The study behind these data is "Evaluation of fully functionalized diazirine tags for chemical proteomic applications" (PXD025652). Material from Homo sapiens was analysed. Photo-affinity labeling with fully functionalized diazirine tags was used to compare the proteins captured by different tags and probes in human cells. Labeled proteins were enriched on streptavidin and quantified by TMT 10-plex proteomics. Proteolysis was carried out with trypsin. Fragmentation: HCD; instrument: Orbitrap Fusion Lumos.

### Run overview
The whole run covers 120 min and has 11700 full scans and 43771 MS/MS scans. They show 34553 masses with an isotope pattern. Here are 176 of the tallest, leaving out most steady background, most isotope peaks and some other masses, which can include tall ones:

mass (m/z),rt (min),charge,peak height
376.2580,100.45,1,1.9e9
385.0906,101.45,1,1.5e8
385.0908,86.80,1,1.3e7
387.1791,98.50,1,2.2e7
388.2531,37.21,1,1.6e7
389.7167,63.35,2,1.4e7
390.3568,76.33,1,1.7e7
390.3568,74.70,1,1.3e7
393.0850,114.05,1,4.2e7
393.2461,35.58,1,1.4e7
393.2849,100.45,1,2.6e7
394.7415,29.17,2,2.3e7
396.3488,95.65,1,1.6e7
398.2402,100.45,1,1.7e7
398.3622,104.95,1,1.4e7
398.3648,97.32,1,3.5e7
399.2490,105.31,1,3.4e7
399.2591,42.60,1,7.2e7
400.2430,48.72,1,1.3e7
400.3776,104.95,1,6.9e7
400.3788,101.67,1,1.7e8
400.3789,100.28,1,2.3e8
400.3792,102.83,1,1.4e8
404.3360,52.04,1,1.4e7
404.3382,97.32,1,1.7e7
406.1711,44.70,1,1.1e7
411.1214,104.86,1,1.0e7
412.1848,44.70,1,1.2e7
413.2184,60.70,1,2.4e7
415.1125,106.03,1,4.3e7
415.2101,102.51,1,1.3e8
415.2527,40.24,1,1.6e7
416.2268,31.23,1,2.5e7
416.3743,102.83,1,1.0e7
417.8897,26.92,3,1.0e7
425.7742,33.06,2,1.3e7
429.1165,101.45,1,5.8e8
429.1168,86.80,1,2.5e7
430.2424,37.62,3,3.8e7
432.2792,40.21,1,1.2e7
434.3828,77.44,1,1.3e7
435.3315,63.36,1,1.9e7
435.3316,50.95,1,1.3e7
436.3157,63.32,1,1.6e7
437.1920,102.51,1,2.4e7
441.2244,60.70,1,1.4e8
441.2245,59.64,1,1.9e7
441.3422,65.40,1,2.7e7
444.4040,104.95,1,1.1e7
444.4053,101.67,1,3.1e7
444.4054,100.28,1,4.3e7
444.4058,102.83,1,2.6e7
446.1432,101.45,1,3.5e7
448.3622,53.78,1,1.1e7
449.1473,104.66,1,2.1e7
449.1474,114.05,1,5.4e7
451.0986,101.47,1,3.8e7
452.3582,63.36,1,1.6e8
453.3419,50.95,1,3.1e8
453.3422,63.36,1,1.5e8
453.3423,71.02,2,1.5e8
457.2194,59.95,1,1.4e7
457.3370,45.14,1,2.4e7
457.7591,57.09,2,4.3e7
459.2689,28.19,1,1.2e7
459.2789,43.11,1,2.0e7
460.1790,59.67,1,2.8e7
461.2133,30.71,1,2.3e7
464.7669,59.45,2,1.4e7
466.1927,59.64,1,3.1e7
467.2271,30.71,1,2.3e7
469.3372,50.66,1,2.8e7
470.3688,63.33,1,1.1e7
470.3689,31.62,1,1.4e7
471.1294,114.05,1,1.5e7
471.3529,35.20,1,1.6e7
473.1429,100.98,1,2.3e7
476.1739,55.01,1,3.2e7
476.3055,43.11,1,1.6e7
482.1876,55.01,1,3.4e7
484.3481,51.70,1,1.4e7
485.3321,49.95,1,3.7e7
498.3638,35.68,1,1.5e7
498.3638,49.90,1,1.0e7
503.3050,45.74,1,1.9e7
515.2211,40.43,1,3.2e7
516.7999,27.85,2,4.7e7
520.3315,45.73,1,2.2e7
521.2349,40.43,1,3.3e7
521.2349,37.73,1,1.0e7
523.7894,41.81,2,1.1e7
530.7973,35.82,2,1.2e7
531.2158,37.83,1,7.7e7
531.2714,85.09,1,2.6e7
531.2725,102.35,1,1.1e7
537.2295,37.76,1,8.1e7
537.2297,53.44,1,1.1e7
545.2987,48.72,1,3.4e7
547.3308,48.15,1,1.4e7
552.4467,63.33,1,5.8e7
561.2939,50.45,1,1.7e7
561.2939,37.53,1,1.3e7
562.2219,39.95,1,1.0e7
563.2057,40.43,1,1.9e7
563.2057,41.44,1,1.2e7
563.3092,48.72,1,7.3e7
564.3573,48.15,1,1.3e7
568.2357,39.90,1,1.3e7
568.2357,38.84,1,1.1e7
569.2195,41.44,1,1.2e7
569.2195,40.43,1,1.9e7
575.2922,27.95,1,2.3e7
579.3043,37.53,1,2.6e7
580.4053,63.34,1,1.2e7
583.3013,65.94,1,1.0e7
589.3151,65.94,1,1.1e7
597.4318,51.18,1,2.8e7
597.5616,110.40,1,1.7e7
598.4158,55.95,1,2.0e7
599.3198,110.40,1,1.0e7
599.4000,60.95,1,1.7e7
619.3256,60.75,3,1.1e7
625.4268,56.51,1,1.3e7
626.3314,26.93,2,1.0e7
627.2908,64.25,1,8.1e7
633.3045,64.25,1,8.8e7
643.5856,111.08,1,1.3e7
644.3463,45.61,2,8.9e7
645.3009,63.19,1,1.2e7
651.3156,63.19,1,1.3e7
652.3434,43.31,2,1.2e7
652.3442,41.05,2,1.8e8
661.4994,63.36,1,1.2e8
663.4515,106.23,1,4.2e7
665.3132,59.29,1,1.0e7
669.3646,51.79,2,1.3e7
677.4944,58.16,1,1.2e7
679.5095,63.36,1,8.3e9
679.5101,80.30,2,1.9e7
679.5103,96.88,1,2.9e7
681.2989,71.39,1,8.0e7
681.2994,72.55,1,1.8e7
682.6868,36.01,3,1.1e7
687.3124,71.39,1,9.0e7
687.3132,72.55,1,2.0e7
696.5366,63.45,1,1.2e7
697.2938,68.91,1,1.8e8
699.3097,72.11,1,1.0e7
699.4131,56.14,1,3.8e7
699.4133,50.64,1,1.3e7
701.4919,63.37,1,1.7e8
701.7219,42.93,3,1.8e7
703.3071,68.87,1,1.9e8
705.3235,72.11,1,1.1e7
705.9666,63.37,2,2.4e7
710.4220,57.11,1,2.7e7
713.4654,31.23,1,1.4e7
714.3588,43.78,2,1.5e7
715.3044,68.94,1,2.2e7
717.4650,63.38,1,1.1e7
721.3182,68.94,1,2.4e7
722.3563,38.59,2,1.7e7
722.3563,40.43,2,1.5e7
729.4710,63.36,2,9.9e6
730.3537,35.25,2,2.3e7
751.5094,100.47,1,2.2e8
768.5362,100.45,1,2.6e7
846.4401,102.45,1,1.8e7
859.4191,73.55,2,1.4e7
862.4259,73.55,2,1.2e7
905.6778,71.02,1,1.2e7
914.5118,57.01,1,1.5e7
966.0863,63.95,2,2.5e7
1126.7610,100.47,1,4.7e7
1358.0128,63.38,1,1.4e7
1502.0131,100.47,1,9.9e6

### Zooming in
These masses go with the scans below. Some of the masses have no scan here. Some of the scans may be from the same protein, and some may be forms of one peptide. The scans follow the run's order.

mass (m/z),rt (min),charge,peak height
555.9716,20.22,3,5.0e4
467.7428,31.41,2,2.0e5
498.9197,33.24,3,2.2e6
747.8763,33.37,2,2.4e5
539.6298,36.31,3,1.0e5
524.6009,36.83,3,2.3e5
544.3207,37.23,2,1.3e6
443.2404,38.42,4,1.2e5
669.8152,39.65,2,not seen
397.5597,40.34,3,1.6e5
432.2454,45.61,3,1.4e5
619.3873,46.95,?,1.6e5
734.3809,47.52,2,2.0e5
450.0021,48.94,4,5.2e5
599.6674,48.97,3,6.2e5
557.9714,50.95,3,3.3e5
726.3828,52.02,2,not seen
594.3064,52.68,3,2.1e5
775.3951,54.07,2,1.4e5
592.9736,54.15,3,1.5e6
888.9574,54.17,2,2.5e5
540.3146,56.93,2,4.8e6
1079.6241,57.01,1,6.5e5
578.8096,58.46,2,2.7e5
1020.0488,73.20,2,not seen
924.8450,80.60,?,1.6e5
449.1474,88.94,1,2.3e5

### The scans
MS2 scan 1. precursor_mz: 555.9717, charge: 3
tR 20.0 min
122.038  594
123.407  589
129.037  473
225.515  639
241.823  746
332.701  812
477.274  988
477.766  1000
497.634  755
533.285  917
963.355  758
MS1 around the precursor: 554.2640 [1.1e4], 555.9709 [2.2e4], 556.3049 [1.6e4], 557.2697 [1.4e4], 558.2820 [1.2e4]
Ranking: no peptide assigned

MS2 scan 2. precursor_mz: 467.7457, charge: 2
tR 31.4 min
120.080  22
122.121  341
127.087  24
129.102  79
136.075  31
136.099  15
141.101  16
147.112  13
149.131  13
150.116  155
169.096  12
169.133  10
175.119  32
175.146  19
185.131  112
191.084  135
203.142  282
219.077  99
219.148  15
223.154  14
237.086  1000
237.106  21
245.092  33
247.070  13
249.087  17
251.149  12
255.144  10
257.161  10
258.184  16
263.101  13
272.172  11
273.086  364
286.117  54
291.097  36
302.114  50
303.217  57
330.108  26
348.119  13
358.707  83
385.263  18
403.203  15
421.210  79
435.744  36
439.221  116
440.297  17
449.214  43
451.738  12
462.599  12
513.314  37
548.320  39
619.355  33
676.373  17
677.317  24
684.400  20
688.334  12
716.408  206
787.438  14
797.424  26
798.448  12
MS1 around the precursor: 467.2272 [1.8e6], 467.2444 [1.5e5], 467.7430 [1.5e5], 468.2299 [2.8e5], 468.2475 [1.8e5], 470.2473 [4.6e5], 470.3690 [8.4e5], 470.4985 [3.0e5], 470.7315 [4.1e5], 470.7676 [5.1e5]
Ranking:
1. M[+15.9949]APAYLPR: highly likely
Protein: Centrosomal protein of 97 kDa (CEP97, Q8IW35)
Annotation: immonium Y 136.075; y(1) 175.119; a(2) 191.084; b(2) 219.077; y(2)-17 255.144; y(2) 272.172; y(6)^2 358.707; y(3) 385.263; p-64^2 435.744; y(4) 548.320; y(5) 619.355; y(6) 716.408; y(7) 787.438

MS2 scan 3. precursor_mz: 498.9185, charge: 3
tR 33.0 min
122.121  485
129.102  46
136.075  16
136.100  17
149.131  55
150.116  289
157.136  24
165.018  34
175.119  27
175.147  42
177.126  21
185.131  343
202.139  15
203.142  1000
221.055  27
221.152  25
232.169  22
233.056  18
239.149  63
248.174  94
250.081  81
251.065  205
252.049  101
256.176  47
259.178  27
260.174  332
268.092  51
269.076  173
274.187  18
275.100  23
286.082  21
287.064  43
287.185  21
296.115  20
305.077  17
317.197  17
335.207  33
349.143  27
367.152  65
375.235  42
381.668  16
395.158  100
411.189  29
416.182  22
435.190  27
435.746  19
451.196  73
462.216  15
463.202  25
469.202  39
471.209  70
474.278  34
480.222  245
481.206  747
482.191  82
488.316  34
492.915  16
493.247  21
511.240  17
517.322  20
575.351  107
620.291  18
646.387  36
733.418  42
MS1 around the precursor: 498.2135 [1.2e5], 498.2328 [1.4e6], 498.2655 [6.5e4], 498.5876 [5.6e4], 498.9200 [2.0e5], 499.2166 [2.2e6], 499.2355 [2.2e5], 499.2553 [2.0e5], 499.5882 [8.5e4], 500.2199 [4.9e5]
Ranking:
1. VRFAC[+47.9847]HSASLTVR: about even
Protein: Non-POU domain-containing octamer-binding protein (NONO, Q15233), if the peptide is right
Annotation: y(1) 175.119; b(2)-17 239.149; b(2) 256.176; y(2) 274.187; y(3) 375.235; b(6)^2 381.668; b(7)-18^2 416.182; y(8)^2 435.746; b(4) 474.278; y(4) 488.316; p-18^3 492.915; p-17^3 493.247; y(9)^2 511.240; y(5) 575.351; y(11)^2 620.291; y(6) 646.387; y(7) 733.418

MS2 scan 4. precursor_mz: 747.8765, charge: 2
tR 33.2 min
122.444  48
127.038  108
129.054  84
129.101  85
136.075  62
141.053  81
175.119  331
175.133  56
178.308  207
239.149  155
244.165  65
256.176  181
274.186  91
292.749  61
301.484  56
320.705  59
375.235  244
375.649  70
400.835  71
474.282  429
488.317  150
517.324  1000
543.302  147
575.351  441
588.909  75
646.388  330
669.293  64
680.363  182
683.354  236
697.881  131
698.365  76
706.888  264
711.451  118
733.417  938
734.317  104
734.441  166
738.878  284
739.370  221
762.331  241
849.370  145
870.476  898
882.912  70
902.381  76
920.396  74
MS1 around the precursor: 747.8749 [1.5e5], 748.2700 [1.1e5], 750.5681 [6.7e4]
Ranking:
1. VRFAC[+47.9847]HSASLTVR: highly likely
Protein: Non-POU domain-containing octamer-binding protein (NONO, Q15233)
Annotation: y(1) 175.119; b(2)-17 239.149; b(2) 256.176; y(2) 274.186; y(3) 375.235; b(4) 474.282; y(4) 488.317; y(5) 575.351; y(6) 646.388; y(7) 733.417; p-18^2 738.878; p-17^2 739.370; b(6) 762.331; b(7) 849.370; y(8) 870.476; b(8)-18 902.381; b(8) 920.396

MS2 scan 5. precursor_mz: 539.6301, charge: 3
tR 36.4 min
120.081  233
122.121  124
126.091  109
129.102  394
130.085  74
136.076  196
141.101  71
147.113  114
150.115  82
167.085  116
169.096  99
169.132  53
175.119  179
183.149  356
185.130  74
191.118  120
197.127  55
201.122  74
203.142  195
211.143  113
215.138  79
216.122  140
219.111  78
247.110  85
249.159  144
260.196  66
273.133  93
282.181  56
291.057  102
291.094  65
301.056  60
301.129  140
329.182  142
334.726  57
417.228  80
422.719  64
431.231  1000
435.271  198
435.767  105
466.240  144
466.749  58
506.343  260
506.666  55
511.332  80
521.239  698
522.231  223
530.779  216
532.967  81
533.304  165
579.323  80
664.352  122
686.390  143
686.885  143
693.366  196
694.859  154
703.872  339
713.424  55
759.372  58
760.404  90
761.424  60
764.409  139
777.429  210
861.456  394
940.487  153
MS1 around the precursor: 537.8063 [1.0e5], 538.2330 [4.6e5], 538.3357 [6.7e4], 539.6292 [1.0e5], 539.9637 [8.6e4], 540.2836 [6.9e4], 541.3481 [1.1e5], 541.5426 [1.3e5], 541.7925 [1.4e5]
Ranking:
1. PIYIQFSNHKELK: about even
Protein: Polypyrimidine tract-binding protein 1 (PTBP1, P26599), if the peptide is right
Annotation: immonium F 120.081; y(1)-18 129.102; y(1)-17 130.085; immonium Y 136.076; y(1) 147.113; a(2) 183.149; b(2) 211.143; y(2) 260.196; y(11)^2 703.872

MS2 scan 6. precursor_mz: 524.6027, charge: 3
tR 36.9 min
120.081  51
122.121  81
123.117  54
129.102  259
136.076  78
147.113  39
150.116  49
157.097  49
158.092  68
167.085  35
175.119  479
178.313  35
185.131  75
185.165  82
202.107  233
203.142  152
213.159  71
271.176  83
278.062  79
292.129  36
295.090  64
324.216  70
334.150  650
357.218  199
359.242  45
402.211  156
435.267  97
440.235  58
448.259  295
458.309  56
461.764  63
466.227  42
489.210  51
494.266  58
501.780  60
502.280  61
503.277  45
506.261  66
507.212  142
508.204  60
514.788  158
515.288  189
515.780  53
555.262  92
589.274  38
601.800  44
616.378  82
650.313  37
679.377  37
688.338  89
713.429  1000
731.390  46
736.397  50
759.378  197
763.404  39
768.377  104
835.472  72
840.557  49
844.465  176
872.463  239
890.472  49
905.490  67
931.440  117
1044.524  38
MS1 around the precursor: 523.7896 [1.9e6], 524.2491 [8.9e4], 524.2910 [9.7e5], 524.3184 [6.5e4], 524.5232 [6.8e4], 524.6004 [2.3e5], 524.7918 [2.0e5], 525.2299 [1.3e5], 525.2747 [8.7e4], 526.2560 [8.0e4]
Ranking:
1. GVVNSALYNVDAGHR: almost certain
Protein: Prohibitin 1 (PHB1, P35232)
Annotation: a(2) 129.102; immonium Y 136.076; b(2) 157.097; y(1)-17 158.092; y(1) 175.119; y(4) 440.235; y(8)^2 466.227; y(5) 555.262; y(11)^2 601.800; y(12)-17^2 650.313; y(7) 768.377; y(8) 931.440; y(9) 1044.524

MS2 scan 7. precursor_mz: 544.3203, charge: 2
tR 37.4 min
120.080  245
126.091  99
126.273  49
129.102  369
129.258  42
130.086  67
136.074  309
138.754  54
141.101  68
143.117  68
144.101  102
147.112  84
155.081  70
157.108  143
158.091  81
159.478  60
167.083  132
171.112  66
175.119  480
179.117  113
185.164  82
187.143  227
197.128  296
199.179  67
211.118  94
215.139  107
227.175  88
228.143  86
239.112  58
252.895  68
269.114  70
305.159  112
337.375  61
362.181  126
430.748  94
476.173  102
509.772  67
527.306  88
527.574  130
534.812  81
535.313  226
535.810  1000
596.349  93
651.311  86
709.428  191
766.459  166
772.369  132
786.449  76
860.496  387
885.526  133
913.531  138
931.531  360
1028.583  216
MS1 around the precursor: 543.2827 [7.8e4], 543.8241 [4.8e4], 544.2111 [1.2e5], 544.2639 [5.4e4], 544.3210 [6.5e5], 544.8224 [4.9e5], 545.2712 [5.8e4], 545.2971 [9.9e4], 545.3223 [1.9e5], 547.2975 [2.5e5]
Ranking:
1. RAPSIALGFR: almost certain
Protein: Major facilitator superfamily domain-containing protein 10 (MFSD10, Q14728)
Annotation: immonium F 120.080; int LG-28 143.117; y(1)-18 157.108; y(1)-17 158.091; int LG 171.112; y(1) 175.119; b(2)-17 211.118; b(2) 228.143; y(2)-17 305.159; y(3)-17 362.181; y(8)^2 430.748; p-18^2 535.313; p-17^2 535.810; b(6) 596.349; b(7) 709.428; b(8) 766.459; y(8) 860.496; a(9) 885.526; b(9) 913.531; y(9) 931.531

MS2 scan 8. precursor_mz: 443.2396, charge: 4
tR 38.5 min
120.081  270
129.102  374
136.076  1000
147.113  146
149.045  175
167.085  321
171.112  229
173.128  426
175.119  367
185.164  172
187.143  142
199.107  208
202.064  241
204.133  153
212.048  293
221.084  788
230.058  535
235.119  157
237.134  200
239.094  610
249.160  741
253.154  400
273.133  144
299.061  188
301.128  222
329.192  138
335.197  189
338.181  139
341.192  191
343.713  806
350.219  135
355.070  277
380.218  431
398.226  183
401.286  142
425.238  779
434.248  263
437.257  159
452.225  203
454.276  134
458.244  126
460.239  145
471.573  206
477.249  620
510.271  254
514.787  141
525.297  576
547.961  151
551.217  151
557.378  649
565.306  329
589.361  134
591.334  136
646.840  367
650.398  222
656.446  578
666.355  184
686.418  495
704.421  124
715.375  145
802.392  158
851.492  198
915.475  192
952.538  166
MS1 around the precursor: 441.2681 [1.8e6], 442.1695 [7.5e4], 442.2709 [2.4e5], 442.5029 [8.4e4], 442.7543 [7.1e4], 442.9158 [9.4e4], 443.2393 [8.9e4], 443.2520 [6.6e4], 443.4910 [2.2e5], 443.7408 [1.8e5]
Ranking:
1. GAIVHYTILNNHVYR: almost certain
Protein: Protein O-glucosyltransferase 3 (POGLUT3, Q7Z4H8)
Annotation: immonium Y 136.076; y(1) 175.119; y(2) 338.181; int IVH 350.219; y(3) 437.257; y(7)^2 458.244; y(11)^3 477.249; y(12)^3 510.271; y(8)^2 514.787; y(13)^3 547.961; y(9)^2 565.306; y(10)^2 646.840; y(11)^2 715.375; y(6) 802.392; y(7) 915.475

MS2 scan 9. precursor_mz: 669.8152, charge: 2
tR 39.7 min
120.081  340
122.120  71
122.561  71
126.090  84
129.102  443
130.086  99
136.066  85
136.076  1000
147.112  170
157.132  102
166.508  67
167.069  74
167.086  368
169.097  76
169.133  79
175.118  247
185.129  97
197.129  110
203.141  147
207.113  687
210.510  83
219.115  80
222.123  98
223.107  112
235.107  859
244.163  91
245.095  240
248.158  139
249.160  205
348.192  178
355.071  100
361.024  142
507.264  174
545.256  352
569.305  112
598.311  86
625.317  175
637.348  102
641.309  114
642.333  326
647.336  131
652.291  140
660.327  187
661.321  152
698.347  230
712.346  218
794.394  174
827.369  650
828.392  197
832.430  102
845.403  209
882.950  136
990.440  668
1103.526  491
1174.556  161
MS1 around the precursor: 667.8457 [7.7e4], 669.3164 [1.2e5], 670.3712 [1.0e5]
Ranking: none found

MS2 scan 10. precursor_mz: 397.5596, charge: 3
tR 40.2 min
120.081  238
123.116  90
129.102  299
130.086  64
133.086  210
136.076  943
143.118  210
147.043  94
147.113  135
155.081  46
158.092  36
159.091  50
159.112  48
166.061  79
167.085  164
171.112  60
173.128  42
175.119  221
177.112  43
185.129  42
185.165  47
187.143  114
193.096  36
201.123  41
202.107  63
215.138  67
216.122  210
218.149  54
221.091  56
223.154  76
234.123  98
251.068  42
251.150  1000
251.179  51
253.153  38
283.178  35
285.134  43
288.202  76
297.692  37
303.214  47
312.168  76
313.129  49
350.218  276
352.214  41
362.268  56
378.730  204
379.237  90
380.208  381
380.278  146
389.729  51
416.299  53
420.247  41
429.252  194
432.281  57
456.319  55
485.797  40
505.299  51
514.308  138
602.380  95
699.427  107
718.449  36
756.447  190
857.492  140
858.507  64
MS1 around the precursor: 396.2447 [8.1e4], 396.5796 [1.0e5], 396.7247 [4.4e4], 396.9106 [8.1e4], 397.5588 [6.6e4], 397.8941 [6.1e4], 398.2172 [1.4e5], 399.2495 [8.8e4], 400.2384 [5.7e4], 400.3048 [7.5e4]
Ranking:
1. YGLTGPWIKR: almost certain
Protein: Sideroflexin-4 (SFXN4, Q6P4A7)
Annotation: immonium Y 136.076; y(1)-17 158.092; immonium W 159.091; y(1) 175.119; a(2) 193.096; b(2) 221.091; y(2) 303.214; y(5)^2 350.218; y(6)^2 378.730; y(3) 416.299; y(7)-18^2 420.247; y(7)^2 429.252; y(8)^2 485.797; y(9)-18^2 505.299; y(9)^2 514.308; y(4) 602.380; y(5) 699.427; y(6) 756.447; y(7) 857.492

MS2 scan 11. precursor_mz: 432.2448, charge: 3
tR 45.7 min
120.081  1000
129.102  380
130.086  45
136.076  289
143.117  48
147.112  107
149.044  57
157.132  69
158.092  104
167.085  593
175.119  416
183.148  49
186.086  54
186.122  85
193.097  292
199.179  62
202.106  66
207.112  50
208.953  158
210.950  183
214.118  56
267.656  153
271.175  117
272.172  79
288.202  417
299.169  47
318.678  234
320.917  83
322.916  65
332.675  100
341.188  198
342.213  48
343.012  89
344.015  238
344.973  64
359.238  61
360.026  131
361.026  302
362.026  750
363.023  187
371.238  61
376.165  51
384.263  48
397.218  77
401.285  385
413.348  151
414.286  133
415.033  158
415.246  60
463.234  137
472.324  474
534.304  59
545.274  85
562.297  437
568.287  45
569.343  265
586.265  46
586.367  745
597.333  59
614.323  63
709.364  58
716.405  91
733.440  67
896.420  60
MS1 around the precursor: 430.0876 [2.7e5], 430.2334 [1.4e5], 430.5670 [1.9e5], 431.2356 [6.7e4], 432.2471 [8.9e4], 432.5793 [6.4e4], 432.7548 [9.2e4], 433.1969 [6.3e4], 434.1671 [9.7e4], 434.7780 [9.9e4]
Ranking:
1. GYKNVFNALIR: almost certain
Protein: Mitochondrial 2-oxoglutarate/malate carrier protein (SLC25A11, Q02978)
Annotation: immonium F 120.081; immonium Y 136.076; y(1)-17 158.092; y(1) 175.119; int NA 186.086; int NV-28 186.122; a(2) 193.097; int NV 214.118; y(2)-17 271.175; y(2) 288.202; int NAL 299.169; int KNV 342.213; y(3)-17 384.263; y(3) 401.285; b(4) 463.234; y(4) 472.324; a(5) 534.304; b(5)-17 545.274; b(5) 562.297; y(5)-17 569.343; y(5) 586.367; b(6) 709.364; y(6)-17 716.405; y(6) 733.440

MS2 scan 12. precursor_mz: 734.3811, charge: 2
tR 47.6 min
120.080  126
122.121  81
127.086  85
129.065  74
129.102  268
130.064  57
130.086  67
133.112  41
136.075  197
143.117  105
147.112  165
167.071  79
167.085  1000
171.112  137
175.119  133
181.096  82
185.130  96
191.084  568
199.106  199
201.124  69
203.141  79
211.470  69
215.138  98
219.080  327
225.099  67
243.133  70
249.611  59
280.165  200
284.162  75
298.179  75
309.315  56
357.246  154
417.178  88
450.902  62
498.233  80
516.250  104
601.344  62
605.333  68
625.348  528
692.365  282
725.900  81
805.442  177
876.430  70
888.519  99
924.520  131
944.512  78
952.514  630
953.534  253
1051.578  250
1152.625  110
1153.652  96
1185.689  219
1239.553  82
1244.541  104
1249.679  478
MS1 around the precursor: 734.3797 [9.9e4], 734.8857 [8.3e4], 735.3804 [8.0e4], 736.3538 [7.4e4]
Ranking:
1. M[+15.9949]APTVFLSM[+15.9949]TPLK: almost certain
Protein: Sideroflexin-4 (SFXN4, Q6P4A7)
Annotation: immonium F 120.080; y(1)-18 129.102; y(1)-17 130.086; y(1) 147.112; int PT-28 171.112; int PT-18 181.096; a(2) 191.084; int PT 199.106; int TV 201.124; b(2) 219.080; y(3) 357.246; b(4) 417.178; b(5)-18 498.233; b(5) 516.250; y(5) 605.333; y(11)^2 625.348; y(6) 692.365; y(7) 805.442; y(8)-64 888.519; y(8) 952.514; y(9) 1051.578; y(10) 1152.625; y(11)-64 1185.689; y(11) 1249.679

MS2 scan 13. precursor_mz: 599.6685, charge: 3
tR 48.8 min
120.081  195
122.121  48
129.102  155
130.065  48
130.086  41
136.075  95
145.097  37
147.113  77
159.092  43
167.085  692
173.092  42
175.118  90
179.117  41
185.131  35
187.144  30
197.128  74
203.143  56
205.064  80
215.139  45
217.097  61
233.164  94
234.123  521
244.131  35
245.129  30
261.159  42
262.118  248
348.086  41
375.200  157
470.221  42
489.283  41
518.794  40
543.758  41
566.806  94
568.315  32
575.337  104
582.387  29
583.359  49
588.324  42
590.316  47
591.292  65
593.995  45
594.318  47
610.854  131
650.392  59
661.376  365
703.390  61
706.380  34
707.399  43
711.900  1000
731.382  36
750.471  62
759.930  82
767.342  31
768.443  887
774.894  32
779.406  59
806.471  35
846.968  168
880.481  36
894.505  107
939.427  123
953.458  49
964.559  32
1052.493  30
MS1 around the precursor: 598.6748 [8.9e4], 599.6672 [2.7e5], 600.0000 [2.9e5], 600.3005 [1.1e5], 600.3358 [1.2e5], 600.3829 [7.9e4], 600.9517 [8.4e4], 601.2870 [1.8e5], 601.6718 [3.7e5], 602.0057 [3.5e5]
Ranking:
1. NFLTTAIRPHGIFGPR: almost certain
Protein: Sterol-4-alpha-carboxylate 3-dehydrogenase, decarboxylating (NSDHL, Q15738)
Annotation: immonium F 120.081; int TA-28 145.097; int TA 173.092; y(1) 175.118; int LT-28 187.144; int LT-18 197.128; int LT 215.139; int FL-28 233.164; a(2) 234.123; int FL 261.159; b(2) 262.118; b(3) 375.200; y(9)^2 518.794; y(10)^2 575.337; p-17^3 593.995; y(11)^2 610.854; b(12)^2 661.376; y(13)-17^2 703.390; y(13)^2 711.900; y(14)-17^2 759.930; y(14)^2 768.443; y(8) 880.481

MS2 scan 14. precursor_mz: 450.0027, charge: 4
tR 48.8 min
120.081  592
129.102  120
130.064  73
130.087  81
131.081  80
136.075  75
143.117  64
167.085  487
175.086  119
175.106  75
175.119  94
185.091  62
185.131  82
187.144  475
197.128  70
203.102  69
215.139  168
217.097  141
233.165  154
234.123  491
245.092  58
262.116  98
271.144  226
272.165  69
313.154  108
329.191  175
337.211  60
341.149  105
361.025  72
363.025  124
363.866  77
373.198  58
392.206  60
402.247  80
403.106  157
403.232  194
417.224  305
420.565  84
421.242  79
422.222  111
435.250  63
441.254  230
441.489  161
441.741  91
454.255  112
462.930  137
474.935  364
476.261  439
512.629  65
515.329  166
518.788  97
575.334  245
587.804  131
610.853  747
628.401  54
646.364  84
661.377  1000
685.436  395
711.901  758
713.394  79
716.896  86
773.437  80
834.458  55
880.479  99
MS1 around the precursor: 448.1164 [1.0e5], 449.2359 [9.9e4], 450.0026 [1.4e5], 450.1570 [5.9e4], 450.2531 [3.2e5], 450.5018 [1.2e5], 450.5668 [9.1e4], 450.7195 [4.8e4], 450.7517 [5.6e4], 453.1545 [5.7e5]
Same neutral mass as scan 13, in a different charge state and at about the same time. Shared peaks include scan 13's b(2), b(12)^2, y(1), y(8), y(9)^2, y(10)^2, y(11)^2 and y(13)^2.
Ranking:
1. NFLTTAIRPHGIFGPR: almost certain
Protein: Sterol-4-alpha-carboxylate 3-dehydrogenase, decarboxylating (NSDHL, Q15738)
Annotation: immonium F 120.081; int TT-28 175.106; y(1) 175.119; int TT-18 185.091; int LT-28 187.144; int LT-18 197.128; int TT 203.102; int LT 215.139; a(2) 234.123; b(2)-17 245.092; b(2) 262.116; y(3) 329.191; b(12)^3 441.254; y(13)^3 474.935; y(4) 476.261; y(14)^3 512.629; y(9)^2 518.788; y(10)^2 575.334; y(11)^2 610.853; y(6) 646.364; b(12)^2 661.377; y(13)^2 711.901; y(8) 880.479

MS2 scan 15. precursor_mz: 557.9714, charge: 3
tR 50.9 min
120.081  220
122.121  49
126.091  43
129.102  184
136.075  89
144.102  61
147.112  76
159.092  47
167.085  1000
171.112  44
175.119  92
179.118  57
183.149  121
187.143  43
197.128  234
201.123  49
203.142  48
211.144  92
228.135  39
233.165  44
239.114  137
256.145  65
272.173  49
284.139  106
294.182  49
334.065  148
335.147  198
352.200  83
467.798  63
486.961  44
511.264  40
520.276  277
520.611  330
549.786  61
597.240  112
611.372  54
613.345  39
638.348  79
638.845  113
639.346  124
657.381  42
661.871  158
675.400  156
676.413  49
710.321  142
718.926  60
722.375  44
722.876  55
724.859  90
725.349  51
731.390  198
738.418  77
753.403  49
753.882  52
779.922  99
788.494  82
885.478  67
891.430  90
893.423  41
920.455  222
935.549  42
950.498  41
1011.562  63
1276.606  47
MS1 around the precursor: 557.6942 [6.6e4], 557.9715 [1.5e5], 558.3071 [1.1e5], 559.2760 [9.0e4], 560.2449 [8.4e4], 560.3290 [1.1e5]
Ranking:
1. IPWVQKPIIFDC[+57.0215]R: almost certain
Protein: Prohibitin 1 (PHB1, P35232)
Annotation: immonium F 120.081; immonium W 159.092; y(1) 175.119; a(2) 183.149; b(2) 211.144; y(2) 335.147; int PWVQ 511.264; y(12)^3 520.276; y(12)^3 13C 520.611; y(4) 597.240; y(10)^2 638.348; y(10)^2 13C 638.845; y(10)^2 13C2 639.346; y(5) 710.321; y(11)-18^2 722.375; y(11)-17^2 722.876; y(11)^2 731.390; y(12)^2 779.922; y(7) 920.455

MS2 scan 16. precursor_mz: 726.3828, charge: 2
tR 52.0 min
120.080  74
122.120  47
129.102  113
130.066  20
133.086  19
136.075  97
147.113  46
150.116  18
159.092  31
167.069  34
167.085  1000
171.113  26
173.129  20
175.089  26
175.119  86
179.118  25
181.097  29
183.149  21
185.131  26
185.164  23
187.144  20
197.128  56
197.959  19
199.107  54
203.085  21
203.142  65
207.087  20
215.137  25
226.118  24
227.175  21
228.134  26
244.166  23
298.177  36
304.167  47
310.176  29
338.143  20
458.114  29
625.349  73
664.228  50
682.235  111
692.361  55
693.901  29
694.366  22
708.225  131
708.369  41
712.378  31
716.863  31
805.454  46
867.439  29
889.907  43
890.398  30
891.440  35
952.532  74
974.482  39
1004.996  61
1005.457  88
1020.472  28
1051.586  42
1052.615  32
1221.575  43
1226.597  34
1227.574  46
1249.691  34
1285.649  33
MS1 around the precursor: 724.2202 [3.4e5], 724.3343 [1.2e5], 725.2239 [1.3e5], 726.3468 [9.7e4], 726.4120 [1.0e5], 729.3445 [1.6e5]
Relative to scan 12, the neutral mass is about 16.00 Da lighter. Shared peaks include that scan's y(1), y(6), y(7), y(8), y(9), y(11) and y(11)^2. Shifted by that mass: that scan's b(2) to 203.085.
Ranking:
1. MAPTVFLSM[+15.9949]TPLK: highly likely
Protein: Sideroflexin-4 (SFXN4, Q6P4A7)
Annotation: immonium F 120.080; y(1)-18 129.102; y(1) 147.113; a(2) 175.089; b(2) 203.085; y(11)^2 625.349; y(6) 692.361; y(7) 805.454; y(8) 952.532; y(9) 1051.586; y(11) 1249.691

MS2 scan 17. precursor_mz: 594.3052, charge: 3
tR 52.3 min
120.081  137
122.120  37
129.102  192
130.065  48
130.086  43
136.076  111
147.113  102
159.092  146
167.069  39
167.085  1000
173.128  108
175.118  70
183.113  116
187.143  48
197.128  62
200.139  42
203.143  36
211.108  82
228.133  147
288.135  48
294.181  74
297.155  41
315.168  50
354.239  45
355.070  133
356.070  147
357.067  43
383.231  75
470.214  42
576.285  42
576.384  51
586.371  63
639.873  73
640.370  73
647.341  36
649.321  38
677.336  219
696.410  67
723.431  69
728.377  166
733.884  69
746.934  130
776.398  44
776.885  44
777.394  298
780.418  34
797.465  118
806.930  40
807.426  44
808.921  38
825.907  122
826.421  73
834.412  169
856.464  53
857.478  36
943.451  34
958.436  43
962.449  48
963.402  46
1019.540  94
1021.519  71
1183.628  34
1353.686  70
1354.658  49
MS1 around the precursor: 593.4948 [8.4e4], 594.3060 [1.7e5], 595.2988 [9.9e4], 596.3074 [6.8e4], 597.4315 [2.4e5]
Ranking:
1. LNSIGNYYKPW[+3.9949]FFK: highly likely
Protein: Delta(24)-sterol reductase (DHCR24, Q15392)
Annotation: immonium F 120.081; y(1)-18 129.102; y(1)-17 130.086; immonium Y 136.076; y(1) 147.113; immonium W 159.092; a(2) 200.139; b(2)-17 211.108; b(2) 228.133; y(2) 294.181; b(3)-18 297.155; b(3) 315.168; y(10)^2 677.336; y(5) 728.377; y(11)^2 733.884; y(12)^2 777.394; y(13)-17^2 825.907; y(13)^2 834.412; y(6) 856.464; y(7) 1019.540; y(10) 1353.686

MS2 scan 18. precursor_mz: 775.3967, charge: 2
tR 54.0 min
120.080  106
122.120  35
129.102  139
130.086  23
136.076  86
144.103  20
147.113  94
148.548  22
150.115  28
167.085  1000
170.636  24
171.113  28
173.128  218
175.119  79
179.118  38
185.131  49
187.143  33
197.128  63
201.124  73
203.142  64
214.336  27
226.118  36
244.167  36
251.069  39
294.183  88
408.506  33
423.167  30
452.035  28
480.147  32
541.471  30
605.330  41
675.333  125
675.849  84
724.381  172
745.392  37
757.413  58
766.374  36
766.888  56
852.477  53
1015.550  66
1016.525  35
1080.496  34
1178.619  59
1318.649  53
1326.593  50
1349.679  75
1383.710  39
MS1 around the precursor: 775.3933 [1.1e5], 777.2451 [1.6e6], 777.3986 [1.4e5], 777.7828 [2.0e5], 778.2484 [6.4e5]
Ranking:
1. SIGNYYKPWFFK: almost certain
Protein: Delta(24)-sterol reductase (DHCR24, Q15392)
Annotation: immonium F 120.080; y(1)-18 129.102; y(1)-17 130.086; immonium Y 136.076; y(1) 147.113; a(2) 173.128; b(2) 201.124; y(2) 294.183; y(10)^2 675.333; y(5) 724.381; p-17^2 766.888; y(6) 852.477; y(7) 1015.550; y(8) 1178.619; y(10) 1349.679

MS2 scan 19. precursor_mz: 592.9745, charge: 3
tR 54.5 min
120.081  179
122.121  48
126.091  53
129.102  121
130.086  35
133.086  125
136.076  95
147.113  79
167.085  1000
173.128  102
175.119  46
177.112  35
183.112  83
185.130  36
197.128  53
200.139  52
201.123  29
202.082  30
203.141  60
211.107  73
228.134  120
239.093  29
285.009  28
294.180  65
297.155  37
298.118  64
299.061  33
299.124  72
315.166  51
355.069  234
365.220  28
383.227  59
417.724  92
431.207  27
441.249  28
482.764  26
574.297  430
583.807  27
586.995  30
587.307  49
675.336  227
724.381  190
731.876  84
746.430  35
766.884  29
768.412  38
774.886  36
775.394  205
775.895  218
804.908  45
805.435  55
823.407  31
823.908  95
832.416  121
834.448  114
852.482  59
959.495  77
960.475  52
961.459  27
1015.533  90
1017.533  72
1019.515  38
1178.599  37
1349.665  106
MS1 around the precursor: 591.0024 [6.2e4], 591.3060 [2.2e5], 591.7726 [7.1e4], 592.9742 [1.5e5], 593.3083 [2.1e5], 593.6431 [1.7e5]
Against scan 17, the neutral mass is about 3.99 Da lighter. Shared peaks include that scan's b(2), b(3), y(1) and y(2). Shifted by that mass, divided by the ion's charge: that scan's y(5) to 724.381, y(6) to 852.482, y(7) to 1015.533, y(10) to 1349.665, y(10)^2 to 675.336.
Ranking:
1. LNSIGNYYKPWFFK: almost certain
Protein: Delta(24)-sterol reductase (DHCR24, Q15392)
Annotation: immonium F 120.081; y(1)-18 129.102; y(1)-17 130.086; immonium Y 136.076; y(1) 147.113; a(2) 200.139; b(2)-17 211.107; b(2) 228.134; y(2) 294.180; b(3)-18 297.155; b(3) 315.166; int PWF 431.207; y(3) 441.249; y(10)^2 675.336; y(5) 724.381; y(11)^2 731.876; y(12)-17^2 766.884; y(12)^2 775.394; y(12)^2 13C 775.895; y(13)-18^2 823.407; y(13)-17^2 823.908; y(13)^2 832.416; y(6) 852.482; y(7) 1015.533; y(8) 1178.599; y(10) 1349.665

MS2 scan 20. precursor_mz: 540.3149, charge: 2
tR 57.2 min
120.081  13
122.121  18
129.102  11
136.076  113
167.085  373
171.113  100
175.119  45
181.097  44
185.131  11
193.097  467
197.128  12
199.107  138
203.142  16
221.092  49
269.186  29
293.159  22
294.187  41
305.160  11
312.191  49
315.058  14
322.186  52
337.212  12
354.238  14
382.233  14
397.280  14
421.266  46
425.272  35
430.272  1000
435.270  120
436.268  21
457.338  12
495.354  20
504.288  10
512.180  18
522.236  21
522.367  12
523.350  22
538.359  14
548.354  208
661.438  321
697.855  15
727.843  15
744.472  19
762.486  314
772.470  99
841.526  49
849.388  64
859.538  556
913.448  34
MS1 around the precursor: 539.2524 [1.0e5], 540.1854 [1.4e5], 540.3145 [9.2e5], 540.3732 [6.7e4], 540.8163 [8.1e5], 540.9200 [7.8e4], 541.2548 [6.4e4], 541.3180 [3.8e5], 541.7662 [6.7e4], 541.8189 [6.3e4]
Ranking:
1. GYPTLLLFR: almost certain
Protein: Thioredoxin domain-containing protein 5 (TXNDC5, Q8NBS9)
Annotation: immonium F 120.081; immonium Y 136.076; int PT-28 171.113; y(1) 175.119; int PT-18 181.097; a(2) 193.097; int PT 199.107; b(2) 221.092; y(2)-17 305.160; int PTL 312.191; y(2) 322.186; y(7)-18^2 421.266; int PTLL 425.272; y(7)^2 430.272; y(3) 435.270; int PTLLL 538.359; y(4) 548.354; y(5) 661.438; y(6)-18 744.472; y(6) 762.486; y(7)-18 841.526; y(7) 859.538

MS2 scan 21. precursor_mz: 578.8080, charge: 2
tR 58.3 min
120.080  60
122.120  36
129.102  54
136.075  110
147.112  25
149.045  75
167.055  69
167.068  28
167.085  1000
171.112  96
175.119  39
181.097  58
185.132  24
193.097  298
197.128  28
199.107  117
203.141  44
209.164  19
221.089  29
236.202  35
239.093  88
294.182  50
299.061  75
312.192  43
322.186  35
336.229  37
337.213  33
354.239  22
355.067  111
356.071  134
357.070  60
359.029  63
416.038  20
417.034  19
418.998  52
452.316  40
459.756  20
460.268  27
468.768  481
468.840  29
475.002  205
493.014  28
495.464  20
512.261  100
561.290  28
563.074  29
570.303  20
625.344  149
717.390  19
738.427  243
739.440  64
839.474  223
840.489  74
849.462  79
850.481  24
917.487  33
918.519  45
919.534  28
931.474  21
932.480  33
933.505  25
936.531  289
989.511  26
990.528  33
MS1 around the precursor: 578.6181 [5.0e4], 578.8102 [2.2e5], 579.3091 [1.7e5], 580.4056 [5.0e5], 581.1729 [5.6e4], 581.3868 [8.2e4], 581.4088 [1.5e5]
Ranking:
1. GYPTLLW[+3.9949]FR: highly likely
Protein: Thioredoxin domain-containing protein 5 (TXNDC5, Q8NBS9)
Annotation: immonium F 120.080; immonium Y 136.075; y(1) 175.119; a(2) 193.097; b(2) 221.089; int PTL-18 294.182; int PTL 312.192; y(2) 322.186; y(7)^2 468.768; y(3) 512.261; p-17^2 570.303; y(4) 625.344; y(5) 738.427; y(6) 839.474; y(7)-18 918.519; y(7) 936.531

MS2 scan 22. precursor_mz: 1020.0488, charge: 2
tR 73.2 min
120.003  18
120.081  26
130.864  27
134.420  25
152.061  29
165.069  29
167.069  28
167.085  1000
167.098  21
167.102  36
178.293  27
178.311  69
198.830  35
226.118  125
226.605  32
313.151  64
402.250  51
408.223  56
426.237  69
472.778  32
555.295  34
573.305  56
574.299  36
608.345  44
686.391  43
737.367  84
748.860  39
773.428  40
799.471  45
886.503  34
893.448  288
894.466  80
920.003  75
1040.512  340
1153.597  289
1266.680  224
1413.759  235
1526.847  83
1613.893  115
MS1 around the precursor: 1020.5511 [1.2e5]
Ranking:
1. VTPQSLFILFGVYGDVQR: almost certain
Protein: Polypyrimidine tract-binding protein 1 (PTBP1, P26599)
Annotation: immonium F 120.081; int PQ 226.118; int PQS 313.151; y(3) 402.250; b(4)-18 408.223; b(4) 426.237; int PQSLF 573.305; y(5) 574.299; b(6)-18 608.345; int PQSLFI 686.391; y(6) 737.367; b(7) 773.428; b(8) 886.503; y(8) 893.448; y(16)^2 920.003; y(9) 1040.512; y(10) 1153.597; y(11) 1266.680; y(12) 1413.759; y(13) 1526.847; y(14) 1613.893

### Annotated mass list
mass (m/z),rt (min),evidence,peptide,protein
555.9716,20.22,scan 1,unknown,-
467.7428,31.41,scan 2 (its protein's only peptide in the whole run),M[+15.9949]APAYLPR,CEP97 (rests on one peptide)
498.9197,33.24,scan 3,VRFAC[+47.9847]HSASLTVR (only a guess),"NONO, if the peptide is right"
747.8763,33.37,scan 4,VRFAC[+47.9847]HSASLTVR,NONO
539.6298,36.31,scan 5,PIYIQFSNHKELK (only a guess),"PTBP1, if the peptide is right"
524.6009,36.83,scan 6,GVVNSALYNVDAGHR,PHB1
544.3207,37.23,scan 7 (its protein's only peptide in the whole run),RAPSIALGFR,MFSD10 (rests on one peptide)
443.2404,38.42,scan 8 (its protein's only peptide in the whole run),GAIVHYTILNNHVYR,POGLUT3 (rests on one peptide)
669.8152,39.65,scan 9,unknown,-
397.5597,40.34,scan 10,YGLTGPWIKR,SFXN4
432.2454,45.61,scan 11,GYKNVFNALIR,SLC25A11
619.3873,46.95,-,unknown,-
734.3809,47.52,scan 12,M[+15.9949]APTVFLSM[+15.9949]TPLK,SFXN4
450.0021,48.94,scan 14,NFLTTAIRPHGIFGPR,NSDHL
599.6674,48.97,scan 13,NFLTTAIRPHGIFGPR,NSDHL
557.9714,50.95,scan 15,IPWVQKPIIFDC[+57.0215]R,PHB1
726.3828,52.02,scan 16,MAPTVFLSM[+15.9949]TPLK,SFXN4
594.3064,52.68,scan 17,LNSIGNYYKPW[+3.9949]FFK,DHCR24
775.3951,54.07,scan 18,SIGNYYKPWFFK,DHCR24
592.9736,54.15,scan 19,LNSIGNYYKPWFFK,DHCR24
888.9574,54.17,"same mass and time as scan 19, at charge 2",LNSIGNYYKPWFFK,DHCR24
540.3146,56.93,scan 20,GYPTLLLFR,TXNDC5
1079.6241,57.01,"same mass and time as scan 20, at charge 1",GYPTLLLFR,TXNDC5
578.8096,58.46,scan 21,GYPTLLW[+3.9949]FR,TXNDC5
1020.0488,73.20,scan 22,VTPQSLFILFGVYGDVQR,PTBP1
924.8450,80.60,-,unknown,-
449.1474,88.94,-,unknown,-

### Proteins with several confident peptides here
- Scans 6 and 15: 2 peptides of Prohibitin 1 (PHB1, P35232). These scans cover residues 21-35 and 58-70 of its 272 residues.
- Scans 10, 12 and 16: 2 peptides of Sideroflexin-4 (SFXN4, Q6P4A7). These scans cover residues 117-129 and 189-198 of its 337 residues.
- Scans 17, 18 and 19: 2 peptides of Delta(24)-sterol reductase (DHCR24, Q15392). These scans cover residues 293-306 of its 516 residues.
- Scans 20 and 21: 2 peptides of Thioredoxin domain-containing protein 5 (TXNDC5, Q8NBS9). These scans cover residues 261-269 and 395-403 of its 432 residues.